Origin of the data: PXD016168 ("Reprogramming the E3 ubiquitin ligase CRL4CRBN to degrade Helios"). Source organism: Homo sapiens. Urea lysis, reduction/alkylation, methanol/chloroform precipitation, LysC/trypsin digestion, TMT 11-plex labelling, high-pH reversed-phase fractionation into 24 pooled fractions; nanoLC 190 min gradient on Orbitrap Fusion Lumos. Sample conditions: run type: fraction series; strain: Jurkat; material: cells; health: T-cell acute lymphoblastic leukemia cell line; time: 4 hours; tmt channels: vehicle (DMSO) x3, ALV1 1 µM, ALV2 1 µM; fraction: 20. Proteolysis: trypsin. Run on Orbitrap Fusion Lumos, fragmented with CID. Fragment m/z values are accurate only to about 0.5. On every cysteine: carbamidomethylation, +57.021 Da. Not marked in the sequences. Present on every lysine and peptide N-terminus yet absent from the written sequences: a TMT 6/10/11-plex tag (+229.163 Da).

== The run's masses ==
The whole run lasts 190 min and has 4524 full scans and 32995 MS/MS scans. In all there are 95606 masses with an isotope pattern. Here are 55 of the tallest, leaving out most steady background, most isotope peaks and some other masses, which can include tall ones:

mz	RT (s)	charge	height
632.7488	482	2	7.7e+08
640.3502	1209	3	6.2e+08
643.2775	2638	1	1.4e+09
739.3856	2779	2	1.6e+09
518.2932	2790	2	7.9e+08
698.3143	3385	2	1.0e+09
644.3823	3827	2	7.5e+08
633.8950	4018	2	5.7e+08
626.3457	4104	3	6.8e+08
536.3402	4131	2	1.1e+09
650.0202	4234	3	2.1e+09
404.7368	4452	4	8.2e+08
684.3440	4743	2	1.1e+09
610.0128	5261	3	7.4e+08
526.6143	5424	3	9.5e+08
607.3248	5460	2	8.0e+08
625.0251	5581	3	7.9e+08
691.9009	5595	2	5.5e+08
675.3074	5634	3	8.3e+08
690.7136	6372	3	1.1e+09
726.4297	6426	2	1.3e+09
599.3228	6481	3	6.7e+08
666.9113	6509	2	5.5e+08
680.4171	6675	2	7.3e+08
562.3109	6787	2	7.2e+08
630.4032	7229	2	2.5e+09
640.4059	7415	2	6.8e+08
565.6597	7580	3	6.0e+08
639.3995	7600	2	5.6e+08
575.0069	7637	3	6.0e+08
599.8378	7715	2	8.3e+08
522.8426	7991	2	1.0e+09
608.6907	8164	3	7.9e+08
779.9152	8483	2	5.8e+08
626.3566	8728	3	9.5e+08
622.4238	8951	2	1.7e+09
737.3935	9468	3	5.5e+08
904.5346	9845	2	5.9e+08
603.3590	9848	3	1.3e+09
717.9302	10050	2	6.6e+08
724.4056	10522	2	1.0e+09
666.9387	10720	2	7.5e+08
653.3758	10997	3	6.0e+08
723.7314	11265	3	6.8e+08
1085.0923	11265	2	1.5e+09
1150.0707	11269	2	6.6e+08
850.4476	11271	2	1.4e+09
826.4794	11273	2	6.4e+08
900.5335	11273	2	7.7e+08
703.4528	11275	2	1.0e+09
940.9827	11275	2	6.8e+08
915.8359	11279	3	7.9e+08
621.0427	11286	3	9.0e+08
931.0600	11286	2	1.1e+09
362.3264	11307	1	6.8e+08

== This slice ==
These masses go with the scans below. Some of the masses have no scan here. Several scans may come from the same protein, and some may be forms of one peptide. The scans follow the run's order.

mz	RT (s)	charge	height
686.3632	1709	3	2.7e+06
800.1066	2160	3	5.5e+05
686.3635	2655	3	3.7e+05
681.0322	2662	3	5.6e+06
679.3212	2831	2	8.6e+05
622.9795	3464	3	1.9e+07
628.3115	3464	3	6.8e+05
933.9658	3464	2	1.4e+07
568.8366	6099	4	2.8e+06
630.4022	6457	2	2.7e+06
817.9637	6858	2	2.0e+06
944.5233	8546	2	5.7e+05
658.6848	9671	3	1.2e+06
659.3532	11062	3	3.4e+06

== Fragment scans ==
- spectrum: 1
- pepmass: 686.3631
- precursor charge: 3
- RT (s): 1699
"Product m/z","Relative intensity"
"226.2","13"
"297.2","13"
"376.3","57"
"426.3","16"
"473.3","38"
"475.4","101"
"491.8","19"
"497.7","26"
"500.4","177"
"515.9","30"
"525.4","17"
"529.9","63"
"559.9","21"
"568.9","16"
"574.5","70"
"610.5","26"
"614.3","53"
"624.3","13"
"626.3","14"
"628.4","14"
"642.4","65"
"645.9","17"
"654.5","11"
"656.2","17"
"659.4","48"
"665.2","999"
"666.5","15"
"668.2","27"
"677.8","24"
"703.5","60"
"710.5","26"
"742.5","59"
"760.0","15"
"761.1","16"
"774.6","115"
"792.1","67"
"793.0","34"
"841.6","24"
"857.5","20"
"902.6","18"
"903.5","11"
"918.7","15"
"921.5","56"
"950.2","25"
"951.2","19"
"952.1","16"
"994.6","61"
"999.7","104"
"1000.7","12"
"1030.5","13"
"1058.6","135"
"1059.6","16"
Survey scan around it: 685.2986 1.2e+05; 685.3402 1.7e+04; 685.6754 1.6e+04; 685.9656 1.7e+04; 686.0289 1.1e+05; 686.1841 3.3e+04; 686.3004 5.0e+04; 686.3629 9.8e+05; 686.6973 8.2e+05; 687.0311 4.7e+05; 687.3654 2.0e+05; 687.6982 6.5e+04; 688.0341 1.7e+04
Call: QDM(+15.99)ATEHPQAEVVK (0.99)
From: NK-tumor recognition protein (NKTR, P30414)
Ions assigned: y1 376.3; b2 473.3; y2 475.4; y7(2+) 500.4; b7(2+) 529.9; y8-18(2+) 559.9; y3 574.5; b9(2+) 642.4; y4 703.5; y11-18(2+) 710.5; b11(2+) 742.5; y5 774.6; b12(2+) 792.1; b6 921.5; y7 999.7; y7 13C 1000.7; b7 1058.6; b7 13C 1059.6

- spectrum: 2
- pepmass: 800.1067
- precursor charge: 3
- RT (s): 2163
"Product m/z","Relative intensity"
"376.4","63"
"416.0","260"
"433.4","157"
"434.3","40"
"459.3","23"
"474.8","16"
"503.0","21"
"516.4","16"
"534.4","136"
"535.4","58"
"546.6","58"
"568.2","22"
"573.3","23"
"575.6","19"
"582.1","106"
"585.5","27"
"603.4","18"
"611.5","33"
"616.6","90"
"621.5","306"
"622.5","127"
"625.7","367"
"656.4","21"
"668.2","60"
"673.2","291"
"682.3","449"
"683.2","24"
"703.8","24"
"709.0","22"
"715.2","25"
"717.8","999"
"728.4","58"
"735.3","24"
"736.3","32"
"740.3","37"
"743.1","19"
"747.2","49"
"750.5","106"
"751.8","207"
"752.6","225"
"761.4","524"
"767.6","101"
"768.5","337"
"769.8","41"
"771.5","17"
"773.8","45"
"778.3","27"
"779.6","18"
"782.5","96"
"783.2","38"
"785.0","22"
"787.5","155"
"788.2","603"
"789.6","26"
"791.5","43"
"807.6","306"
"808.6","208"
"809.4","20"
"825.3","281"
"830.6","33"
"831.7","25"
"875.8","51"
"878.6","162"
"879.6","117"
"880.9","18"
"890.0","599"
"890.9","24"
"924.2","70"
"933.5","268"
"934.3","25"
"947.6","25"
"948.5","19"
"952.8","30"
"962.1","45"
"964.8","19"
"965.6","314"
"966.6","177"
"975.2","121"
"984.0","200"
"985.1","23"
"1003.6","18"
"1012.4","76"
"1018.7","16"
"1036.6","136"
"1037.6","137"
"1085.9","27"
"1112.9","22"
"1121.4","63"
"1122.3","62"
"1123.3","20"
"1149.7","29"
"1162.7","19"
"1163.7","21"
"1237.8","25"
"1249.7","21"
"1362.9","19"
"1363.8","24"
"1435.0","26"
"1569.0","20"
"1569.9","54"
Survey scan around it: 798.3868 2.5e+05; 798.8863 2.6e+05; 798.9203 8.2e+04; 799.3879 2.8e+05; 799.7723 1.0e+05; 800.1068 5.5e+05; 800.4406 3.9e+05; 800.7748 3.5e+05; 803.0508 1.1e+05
Call: KQDSSSASLASAGESTGK (0.99)
From: NK-tumor recognition protein (NKTR, P30414)
Ions assigned: y1 376.4; b3(2+) 416.0; y2 433.4; y2 13C 434.3; b4(2+) 459.3; b5(2+) 503.0; y3 534.4; y3 13C 535.4; b7(2+) 582.1; b8-18(2+) 616.6; y4 621.5; y4 13C 622.5; b8(2+) 625.7; b9-18(2+) 673.2; b9(2+) 682.3; b10(2+) 717.8; y5 750.5; b11(2+) 761.4; y15(2+) 785.0; b12-18(2+) 787.5; y6-18 789.6; y6 807.6; b13(2+) 825.3; b3 830.6; y7 878.6; y7 13C 879.6; b14(2+) 890.0; b15(2+) 933.5; y8-18 947.6; y8-18 13C 948.5; y8 965.6; y8 13C 966.6; b16(2+) 984.0; y9 1036.6; y10 1149.7; b8 1249.7; b9 1362.9

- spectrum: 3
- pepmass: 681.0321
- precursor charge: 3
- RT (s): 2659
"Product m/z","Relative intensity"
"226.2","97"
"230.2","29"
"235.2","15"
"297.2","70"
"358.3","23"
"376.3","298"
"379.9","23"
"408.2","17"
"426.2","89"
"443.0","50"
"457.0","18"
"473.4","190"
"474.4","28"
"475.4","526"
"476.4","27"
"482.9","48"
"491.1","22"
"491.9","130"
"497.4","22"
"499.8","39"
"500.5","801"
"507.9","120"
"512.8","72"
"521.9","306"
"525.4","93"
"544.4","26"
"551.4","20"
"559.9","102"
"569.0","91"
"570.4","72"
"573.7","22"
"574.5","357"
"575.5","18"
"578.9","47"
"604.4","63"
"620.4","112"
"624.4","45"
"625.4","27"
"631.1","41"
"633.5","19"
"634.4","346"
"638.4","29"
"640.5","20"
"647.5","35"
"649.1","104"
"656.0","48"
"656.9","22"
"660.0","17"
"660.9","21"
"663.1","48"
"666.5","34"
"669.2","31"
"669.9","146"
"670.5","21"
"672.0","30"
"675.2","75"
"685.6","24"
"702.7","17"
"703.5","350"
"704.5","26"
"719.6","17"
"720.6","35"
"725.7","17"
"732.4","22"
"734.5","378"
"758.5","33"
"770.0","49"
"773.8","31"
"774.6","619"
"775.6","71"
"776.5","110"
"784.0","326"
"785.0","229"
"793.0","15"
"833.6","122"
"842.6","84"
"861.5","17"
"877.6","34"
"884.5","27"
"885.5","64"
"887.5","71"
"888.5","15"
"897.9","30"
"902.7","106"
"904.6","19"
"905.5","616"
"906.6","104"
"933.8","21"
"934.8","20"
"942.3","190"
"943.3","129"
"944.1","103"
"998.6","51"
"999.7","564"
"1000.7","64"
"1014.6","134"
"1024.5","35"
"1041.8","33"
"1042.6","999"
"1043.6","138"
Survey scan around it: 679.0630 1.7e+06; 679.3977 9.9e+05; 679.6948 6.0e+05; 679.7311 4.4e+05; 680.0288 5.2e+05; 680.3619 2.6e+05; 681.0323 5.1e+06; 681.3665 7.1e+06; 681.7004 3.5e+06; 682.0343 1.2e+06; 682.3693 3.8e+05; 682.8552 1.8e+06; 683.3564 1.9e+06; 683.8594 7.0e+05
Relative to scan 1, the neutral mass is about 15.99 Da lighter. Recurring here: scan 1's b2, y1, y2, y3, y4, y5, y7 and y7(2+). Moved by the same mass, divided by the ion's charge: scan 1's b6 to 905.5, b7 to 1042.6, b7(2+) to 521.9, b9(2+) to 634.4, b11(2+) to 734.5.
Call: QDMATEHPQAEVVK (0.99)
From: NK-tumor recognition protein (NKTR, P30414)
Ions assigned: b1 358.3; y1 376.3; b2 473.4; b2 13C 474.4; y2 475.4; y2 13C 476.4; y7(2+) 500.5; b7(2+) 521.9; y8-18(2+) 559.9; y8(2+) 569.0; b8(2+) 570.4; y3 574.5; y3 13C 575.5; b3 604.4; b9(2+) 634.4; b10(2+) 669.9; y4 703.5; y4 13C 704.5; b11(2+) 734.5; b5-18 758.5; y5 774.6; y5 13C 775.6; b5 776.5; b12(2+) 784.0; b13(2+) or y13-18(2+) 833.6; y13(2+) 842.6; b6-18 887.5; b6-18 13C 888.5; y6 902.7; b6 905.5; b6 13C 906.6; y7 999.7; y7 13C 1000.7; b7-18 1024.5; b7 1042.6; b7 13C 1043.6

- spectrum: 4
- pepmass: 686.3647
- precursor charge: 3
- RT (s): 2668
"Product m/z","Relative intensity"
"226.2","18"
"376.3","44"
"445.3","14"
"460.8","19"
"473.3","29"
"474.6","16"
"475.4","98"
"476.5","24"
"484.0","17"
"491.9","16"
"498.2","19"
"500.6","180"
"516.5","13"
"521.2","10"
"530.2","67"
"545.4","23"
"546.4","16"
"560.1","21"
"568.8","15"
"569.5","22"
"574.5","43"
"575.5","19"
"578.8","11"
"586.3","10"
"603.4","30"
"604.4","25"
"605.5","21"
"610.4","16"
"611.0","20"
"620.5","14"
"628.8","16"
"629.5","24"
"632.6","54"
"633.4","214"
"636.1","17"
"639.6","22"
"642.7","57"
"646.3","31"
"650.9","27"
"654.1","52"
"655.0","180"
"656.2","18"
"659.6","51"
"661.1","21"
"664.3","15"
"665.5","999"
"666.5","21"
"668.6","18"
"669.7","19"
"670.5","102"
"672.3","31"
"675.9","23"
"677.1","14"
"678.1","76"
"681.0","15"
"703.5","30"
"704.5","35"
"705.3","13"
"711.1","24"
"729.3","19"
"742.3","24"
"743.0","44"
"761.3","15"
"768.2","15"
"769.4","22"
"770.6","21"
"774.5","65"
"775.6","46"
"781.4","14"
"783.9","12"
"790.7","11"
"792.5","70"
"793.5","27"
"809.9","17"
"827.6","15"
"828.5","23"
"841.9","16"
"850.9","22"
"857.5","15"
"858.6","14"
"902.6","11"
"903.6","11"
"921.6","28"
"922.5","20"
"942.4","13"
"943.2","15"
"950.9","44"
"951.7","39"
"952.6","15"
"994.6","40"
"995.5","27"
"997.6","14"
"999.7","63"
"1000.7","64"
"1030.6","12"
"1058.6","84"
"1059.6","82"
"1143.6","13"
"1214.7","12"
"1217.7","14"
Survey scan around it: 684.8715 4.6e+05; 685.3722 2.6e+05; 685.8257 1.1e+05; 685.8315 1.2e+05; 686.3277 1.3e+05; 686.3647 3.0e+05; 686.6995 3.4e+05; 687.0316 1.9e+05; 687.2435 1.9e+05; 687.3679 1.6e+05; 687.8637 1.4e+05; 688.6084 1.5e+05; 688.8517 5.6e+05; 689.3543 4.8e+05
Same precursor as scan 1, but 16 min later. The peaks in common include scan 1's b11(2+), y1, y2, y3, y4, y5, y7 and y7(2+).
Call: QDM(+15.99)ATEHPQAEVVK (0.99)
From: NK-tumor recognition protein (NKTR, P30414)
Ions assigned: y1 376.3; b2 473.3; y2 475.4; y2 13C 476.5; y7(2+) 500.6; y3 574.5; y3 13C 575.5; b3-17 603.4; y9(2+) or b9-18(2+) 633.4; b10(2+) 678.1; y4 703.5; b11(2+) 742.3; y5 774.5; b5 792.5; b5 13C 793.5; b6 921.6; b6 13C 922.5; y7 999.7; b7 1058.6

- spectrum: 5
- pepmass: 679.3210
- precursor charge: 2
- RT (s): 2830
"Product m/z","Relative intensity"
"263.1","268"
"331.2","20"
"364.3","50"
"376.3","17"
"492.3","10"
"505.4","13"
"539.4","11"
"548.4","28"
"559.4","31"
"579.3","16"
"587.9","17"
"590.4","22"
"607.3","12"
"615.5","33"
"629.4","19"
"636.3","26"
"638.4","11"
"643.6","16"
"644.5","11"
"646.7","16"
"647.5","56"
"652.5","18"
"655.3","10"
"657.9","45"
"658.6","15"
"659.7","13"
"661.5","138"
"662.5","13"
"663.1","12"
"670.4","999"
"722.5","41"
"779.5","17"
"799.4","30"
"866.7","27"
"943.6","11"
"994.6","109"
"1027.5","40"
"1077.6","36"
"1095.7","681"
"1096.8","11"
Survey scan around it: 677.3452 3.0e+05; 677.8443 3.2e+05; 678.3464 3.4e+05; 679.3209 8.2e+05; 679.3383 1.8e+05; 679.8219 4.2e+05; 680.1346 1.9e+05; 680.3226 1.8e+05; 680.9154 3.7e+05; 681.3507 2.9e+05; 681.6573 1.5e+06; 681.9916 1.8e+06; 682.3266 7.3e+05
Call: TPMYGSQTPM(+15.99) (0.99)
From: Transcription elongation factor SPT5 (SUPT5H, O00267)
Ions assigned: y2 263.1; y3 364.3; y4 492.3; b3 559.4; y6 636.3; parent-18(2+) 670.4; b4 722.5; y7 799.4; b6 866.7; b7 994.6; y9 1027.5; b8-18 1077.6; b8 1095.7; b8 13C 1096.8

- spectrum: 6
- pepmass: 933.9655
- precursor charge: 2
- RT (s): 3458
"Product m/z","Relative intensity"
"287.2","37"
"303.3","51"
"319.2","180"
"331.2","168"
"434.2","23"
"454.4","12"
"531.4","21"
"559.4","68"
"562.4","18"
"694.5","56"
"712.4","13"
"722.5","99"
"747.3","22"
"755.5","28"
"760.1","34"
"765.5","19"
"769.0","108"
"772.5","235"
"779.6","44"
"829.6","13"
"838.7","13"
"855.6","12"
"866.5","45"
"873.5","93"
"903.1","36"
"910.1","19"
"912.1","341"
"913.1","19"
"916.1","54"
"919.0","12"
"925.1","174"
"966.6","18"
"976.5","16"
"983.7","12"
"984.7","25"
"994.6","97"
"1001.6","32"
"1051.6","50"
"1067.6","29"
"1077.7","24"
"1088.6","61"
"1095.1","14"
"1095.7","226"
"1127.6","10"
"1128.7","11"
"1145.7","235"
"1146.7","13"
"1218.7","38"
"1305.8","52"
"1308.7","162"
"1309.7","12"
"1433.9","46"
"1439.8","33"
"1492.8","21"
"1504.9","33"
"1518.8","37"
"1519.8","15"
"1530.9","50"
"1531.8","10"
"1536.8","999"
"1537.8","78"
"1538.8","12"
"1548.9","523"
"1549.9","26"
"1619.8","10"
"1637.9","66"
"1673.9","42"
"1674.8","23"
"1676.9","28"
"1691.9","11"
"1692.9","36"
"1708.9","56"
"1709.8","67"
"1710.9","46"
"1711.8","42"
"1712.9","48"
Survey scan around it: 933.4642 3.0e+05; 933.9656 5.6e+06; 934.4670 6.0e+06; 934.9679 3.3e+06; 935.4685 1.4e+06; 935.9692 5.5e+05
Call: TPMYGSQTPLQDGSR (0.99)
From: Transcription elongation factor SPT5 (SUPT5H, O00267)
Ions assigned: a1 303.3; y3 319.2; b1 331.2; y4 434.2; a3 531.4; b3 559.4; y5 562.4; a4 694.5; b4 722.5; y7-17 755.5; y14-18(2+) 760.1; y14(2+) 769.0; y7 772.5; b5 779.6; b6 866.5; y8 873.5; parent-18(2+) 925.1; b7-18 976.5; y9-17 984.7; b7 994.6; y9 1001.6; a8 1067.6; b8-18 1077.7; y10 1088.6; b8 1095.7; y11-18 1127.6; y11 1145.7; y11 13C 1146.7; b10 1305.8; y12 1308.7; y12 13C 1309.7; b11 1433.9; y13 1439.8; y14-18 1518.8; b12-18 1530.9; y14 1536.8; y14 13C 1537.8; b12 1548.9; b12 13C 1549.9; b14 1692.9

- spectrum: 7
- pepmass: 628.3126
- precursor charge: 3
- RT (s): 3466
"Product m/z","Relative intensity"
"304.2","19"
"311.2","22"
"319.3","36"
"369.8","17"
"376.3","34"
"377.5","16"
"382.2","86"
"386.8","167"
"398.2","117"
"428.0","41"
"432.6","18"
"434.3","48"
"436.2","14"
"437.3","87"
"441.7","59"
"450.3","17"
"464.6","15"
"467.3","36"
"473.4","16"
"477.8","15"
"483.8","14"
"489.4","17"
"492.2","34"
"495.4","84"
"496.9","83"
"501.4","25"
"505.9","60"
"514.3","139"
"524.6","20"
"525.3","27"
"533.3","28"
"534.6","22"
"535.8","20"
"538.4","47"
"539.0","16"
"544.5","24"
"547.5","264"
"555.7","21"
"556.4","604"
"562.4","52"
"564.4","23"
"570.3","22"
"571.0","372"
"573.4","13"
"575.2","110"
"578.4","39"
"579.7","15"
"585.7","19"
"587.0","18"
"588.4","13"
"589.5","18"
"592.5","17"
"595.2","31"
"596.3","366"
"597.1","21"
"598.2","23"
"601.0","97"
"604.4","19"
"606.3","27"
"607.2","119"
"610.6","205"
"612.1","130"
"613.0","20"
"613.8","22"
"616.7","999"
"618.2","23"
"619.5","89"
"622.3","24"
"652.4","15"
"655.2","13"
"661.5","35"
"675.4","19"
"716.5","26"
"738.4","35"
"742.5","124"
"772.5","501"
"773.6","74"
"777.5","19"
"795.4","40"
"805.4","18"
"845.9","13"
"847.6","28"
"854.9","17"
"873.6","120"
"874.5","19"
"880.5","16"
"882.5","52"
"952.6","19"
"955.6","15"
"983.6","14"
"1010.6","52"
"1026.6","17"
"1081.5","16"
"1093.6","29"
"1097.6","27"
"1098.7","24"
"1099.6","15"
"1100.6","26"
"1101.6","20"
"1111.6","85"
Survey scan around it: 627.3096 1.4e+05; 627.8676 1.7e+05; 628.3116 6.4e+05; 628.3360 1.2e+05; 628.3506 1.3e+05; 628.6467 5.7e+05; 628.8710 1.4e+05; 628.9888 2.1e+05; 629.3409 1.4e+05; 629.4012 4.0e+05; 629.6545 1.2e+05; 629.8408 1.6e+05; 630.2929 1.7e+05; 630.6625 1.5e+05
Relative to scan 6, this peptide measures about 16.00 Da heavier. Recurring here: that scan's y3, y4, y5, y7 and y8. Shifted by that mass: scan 6's b3 to 575.2, b4 to 738.4, b5 to 795.4, b6 to 882.5, b7 to 1010.6.
Call: TPM(+15.99)YGSQTPLQDGSR (0.99)
From: Transcription elongation factor SPT5 (SUPT5H, O00267)
Ions assigned: y3 319.3; y7(2+) 386.8; b5(2+) 398.2; y4 434.3; y8(2+) 437.3; b7-18(2+) 496.9; y9(2+) 501.4; b7(2+) 505.9; a3 or b8-18(2+) 547.5; b8(2+) 556.4; y5 562.4; b3 575.2; b10(2+) 661.5; b4 738.4; y7 772.5; y7 13C 773.6; b5 795.4; y8 873.6; y8 13C 874.5; b6 882.5; b7 1010.6; b8 1111.6

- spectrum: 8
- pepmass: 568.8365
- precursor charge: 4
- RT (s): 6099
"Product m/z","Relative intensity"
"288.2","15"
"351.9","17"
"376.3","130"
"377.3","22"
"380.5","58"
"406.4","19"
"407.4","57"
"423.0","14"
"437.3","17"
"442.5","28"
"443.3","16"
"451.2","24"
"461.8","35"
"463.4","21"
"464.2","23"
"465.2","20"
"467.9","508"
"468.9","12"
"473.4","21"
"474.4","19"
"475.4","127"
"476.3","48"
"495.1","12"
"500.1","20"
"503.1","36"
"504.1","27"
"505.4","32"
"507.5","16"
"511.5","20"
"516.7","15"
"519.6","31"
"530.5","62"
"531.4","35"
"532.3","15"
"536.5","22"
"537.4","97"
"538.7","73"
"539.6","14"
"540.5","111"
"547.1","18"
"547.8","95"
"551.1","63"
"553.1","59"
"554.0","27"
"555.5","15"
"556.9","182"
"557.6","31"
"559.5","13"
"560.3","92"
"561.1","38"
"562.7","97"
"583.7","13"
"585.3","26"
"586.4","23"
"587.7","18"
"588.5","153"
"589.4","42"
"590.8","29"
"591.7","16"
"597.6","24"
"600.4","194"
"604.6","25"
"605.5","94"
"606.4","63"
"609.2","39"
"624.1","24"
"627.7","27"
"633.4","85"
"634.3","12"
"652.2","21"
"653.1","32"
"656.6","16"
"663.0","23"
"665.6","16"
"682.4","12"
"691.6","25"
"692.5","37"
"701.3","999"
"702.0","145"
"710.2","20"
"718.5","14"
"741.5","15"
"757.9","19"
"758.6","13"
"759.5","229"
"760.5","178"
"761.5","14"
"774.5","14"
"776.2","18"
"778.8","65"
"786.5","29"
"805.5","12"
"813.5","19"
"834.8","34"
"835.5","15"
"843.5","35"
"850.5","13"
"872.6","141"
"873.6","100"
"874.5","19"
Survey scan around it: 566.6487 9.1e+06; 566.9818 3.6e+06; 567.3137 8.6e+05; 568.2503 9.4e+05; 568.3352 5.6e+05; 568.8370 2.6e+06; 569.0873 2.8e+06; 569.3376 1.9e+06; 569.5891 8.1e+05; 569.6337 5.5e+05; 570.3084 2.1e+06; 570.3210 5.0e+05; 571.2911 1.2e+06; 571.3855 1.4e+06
Call: VIYPGLPSHPQHELVK (0.99)
From: Cystathionine gamma-lyase (CTH, P32929)
Ions assigned: y1 376.3; y1 13C 377.3; b2 442.5; y10(3+) 467.9; y2 475.4; y2 13C 476.3; y7(2+) 540.5; b13(3+) 562.7; y3 or b9-18(2+) 588.5; b3 605.5; b15(3+) 633.4; y10(2+) 701.3; b5 759.5; b6 872.6; b6 13C 873.6

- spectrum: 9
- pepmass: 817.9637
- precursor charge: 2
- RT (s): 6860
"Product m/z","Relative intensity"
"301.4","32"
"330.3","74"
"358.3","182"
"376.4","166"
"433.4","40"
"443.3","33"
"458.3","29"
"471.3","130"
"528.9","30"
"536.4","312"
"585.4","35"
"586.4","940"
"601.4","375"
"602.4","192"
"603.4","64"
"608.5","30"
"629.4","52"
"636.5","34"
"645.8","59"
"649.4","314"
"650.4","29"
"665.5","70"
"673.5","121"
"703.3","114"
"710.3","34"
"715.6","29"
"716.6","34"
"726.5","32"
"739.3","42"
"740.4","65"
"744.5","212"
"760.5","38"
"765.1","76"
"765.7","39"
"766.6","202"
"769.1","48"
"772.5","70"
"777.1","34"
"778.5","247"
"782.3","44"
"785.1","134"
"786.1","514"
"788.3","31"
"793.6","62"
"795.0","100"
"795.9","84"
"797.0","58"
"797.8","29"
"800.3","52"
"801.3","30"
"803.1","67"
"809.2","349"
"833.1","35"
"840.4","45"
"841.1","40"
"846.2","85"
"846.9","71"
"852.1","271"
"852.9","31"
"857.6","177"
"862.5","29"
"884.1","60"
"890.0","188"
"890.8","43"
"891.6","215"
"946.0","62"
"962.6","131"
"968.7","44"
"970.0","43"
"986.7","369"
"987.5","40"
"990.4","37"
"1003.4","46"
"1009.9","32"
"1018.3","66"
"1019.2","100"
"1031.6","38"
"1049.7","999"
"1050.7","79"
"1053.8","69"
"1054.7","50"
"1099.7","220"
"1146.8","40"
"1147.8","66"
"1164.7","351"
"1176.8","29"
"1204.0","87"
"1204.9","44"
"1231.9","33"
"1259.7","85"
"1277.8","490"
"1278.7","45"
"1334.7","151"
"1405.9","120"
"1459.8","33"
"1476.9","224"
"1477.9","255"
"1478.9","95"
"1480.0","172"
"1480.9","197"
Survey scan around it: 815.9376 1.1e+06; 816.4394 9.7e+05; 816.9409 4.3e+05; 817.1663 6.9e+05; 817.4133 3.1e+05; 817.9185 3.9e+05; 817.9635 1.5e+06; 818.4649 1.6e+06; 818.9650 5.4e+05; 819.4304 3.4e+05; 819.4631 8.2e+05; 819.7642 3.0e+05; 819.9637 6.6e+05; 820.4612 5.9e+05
Call: QLDSALEICK (0.99)
From: Coiled-coil domain-containing protein 18 (CCDC18, Q5T9S5)
Ions assigned: a1 330.3; b1 358.3; y1 376.4; a2 443.3; b2 471.3; y2 536.4; b3 586.4; y3 649.4; y3 13C 650.4; b4 673.5; b5-18 726.5; b5 744.5; y4-18 760.5; y4 778.5; parent-18(2+) 809.2; b6 857.6; y5 891.6; y6 962.6; b7 986.7; b7 13C 987.5; y7-18 1031.6; y7 1049.7; y7 13C 1050.7; b8 1099.7; y8-17 1147.8; y8 1164.7; b9 1259.7; y9 1277.8; y9 13C 1278.7

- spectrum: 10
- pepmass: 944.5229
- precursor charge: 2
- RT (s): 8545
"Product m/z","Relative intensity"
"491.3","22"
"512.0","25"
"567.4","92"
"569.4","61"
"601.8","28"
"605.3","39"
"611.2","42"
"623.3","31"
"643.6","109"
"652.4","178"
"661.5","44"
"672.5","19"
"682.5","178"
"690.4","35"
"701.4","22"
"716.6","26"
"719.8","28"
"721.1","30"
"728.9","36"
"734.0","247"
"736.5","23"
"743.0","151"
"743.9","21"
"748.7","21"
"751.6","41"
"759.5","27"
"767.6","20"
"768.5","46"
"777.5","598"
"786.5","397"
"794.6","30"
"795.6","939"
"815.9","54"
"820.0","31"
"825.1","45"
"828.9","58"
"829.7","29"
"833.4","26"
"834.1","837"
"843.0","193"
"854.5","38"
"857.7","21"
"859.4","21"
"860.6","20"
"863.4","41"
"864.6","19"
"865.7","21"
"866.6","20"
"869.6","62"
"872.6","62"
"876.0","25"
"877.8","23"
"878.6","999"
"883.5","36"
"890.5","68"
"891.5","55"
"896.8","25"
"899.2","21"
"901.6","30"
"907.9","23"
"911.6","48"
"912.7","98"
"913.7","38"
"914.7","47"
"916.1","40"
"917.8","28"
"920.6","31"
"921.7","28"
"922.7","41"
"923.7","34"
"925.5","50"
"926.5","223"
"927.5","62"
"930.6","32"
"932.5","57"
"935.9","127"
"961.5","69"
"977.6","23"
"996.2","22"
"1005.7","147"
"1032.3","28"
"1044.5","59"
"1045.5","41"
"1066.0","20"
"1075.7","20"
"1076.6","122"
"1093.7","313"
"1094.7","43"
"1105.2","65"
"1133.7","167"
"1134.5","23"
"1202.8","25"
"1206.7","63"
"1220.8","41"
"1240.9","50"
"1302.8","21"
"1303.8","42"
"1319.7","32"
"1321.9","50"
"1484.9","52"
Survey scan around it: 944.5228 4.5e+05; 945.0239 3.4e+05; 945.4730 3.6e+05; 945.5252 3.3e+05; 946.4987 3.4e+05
Call: TTHLLPIQSTYSLAN (0.99)
From: NK-tumor recognition protein (NKTR, P30414)
Ions assigned: y5 567.4; b3 569.4; b10-18(2+) 652.4; b4 682.5; b11-18(2+) 734.0; b11(2+) 743.0; a5 767.6; b5-18 777.5; b12(2+) 786.5; b5 795.6; b13-18(2+) 834.1; b13(2+) 843.0; b14(2+) 878.6; y8 883.5; parent-18(2+) 935.9; b7 1005.7; y10-18 1075.7; y10-17 1076.6; y10 1093.7; y10 13C 1094.7; b8 1133.7; b9-18 1202.8; y11 1206.7; b9 1220.8; y12-17 1302.8; b10-18 1303.8; y12 1319.7; b10 1321.9; b11 1484.9

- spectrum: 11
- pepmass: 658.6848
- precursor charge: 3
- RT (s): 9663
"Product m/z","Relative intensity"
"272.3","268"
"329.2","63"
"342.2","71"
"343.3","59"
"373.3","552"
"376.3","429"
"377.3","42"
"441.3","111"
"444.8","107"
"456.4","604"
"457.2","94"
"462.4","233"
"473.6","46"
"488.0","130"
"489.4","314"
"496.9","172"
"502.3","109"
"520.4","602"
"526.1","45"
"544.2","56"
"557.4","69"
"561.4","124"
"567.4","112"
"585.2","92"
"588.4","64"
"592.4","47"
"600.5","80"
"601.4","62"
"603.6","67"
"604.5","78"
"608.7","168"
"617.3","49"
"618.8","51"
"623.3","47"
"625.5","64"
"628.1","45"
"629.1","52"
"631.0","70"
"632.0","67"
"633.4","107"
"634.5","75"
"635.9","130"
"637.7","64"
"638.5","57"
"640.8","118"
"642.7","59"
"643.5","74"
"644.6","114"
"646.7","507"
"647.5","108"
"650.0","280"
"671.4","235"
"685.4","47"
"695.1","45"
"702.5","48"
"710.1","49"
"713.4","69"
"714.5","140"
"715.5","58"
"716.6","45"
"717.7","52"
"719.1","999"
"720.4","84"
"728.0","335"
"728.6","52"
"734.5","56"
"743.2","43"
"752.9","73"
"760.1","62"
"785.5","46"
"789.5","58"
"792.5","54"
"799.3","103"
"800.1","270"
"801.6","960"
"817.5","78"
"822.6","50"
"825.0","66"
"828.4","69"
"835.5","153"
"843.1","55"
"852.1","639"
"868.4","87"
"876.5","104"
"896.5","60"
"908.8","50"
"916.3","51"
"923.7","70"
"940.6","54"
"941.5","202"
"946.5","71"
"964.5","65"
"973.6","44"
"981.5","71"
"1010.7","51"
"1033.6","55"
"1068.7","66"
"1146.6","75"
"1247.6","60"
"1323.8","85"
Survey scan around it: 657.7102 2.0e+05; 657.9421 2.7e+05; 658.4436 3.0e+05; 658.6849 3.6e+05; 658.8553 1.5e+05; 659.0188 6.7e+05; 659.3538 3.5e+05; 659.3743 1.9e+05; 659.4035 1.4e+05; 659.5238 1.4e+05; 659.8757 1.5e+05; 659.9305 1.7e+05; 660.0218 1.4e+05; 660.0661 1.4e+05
Call: LLPPGDTSEDSLFTPR (0.99)
From: Pleckstrin homology domain-containing family A member 2 (PLEKHA2, Q9HB19)
Ions assigned: y2 272.3; y3 373.3; b2 456.4; b2 13C 457.2; b7(2+) 462.4; b8-18(2+) 496.9; y4-18 502.3; y4 520.4; b9-18(2+) 561.4; y5 633.4; b11(2+) 671.4; b12-18(2+) 719.1; y6 720.4; b12(2+) 728.0; y14(2+) 760.1; b13(2+) 801.6; y7-18 817.5; b6 822.6; y7 835.5; b14(2+) 852.1; b7 923.7; y8 964.5; b8 1010.7; b11-18 1323.8

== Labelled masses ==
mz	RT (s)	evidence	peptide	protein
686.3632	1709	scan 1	QDM(+15.99)ATEHPQAEVVK	NKTR
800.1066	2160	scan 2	KQDSSSASLASAGESTGK	NKTR
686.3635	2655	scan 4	QDM(+15.99)ATEHPQAEVVK	NKTR
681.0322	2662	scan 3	QDMATEHPQAEVVK	NKTR
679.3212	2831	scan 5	TPMYGSQTPM(+15.99)	SUPT5H
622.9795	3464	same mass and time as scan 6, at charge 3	TPMYGSQTPLQDGSR	SUPT5H
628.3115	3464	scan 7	TPM(+15.99)YGSQTPLQDGSR	SUPT5H
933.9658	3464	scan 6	TPMYGSQTPLQDGSR	SUPT5H
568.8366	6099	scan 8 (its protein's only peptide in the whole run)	VIYPGLPSHPQHELVK	CTH (rests on one peptide)
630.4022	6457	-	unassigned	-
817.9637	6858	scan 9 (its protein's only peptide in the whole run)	QLDSALEICK	CCDC18 (rests on one peptide)
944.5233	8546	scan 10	TTHLLPIQSTYSLAN	NKTR
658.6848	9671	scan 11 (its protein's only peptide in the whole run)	LLPPGDTSEDSLFTPR	PLEKHA2 (rests on one peptide)
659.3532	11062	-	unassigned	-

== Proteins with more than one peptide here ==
- Scans 1, 2, 3, 4 and 10: 3 peptides of NK-tumor recognition protein (NKTR, P30414). These scans cover residues 640-654, 1164-1177 and 1193-1210 of its 1462 residues.
- Scans 5, 6 and 7: 2 peptides of Transcription elongation factor SPT5 (SUPT5H, O00267). These scans cover residues 768-777 and 784-798 of its 1087 residues.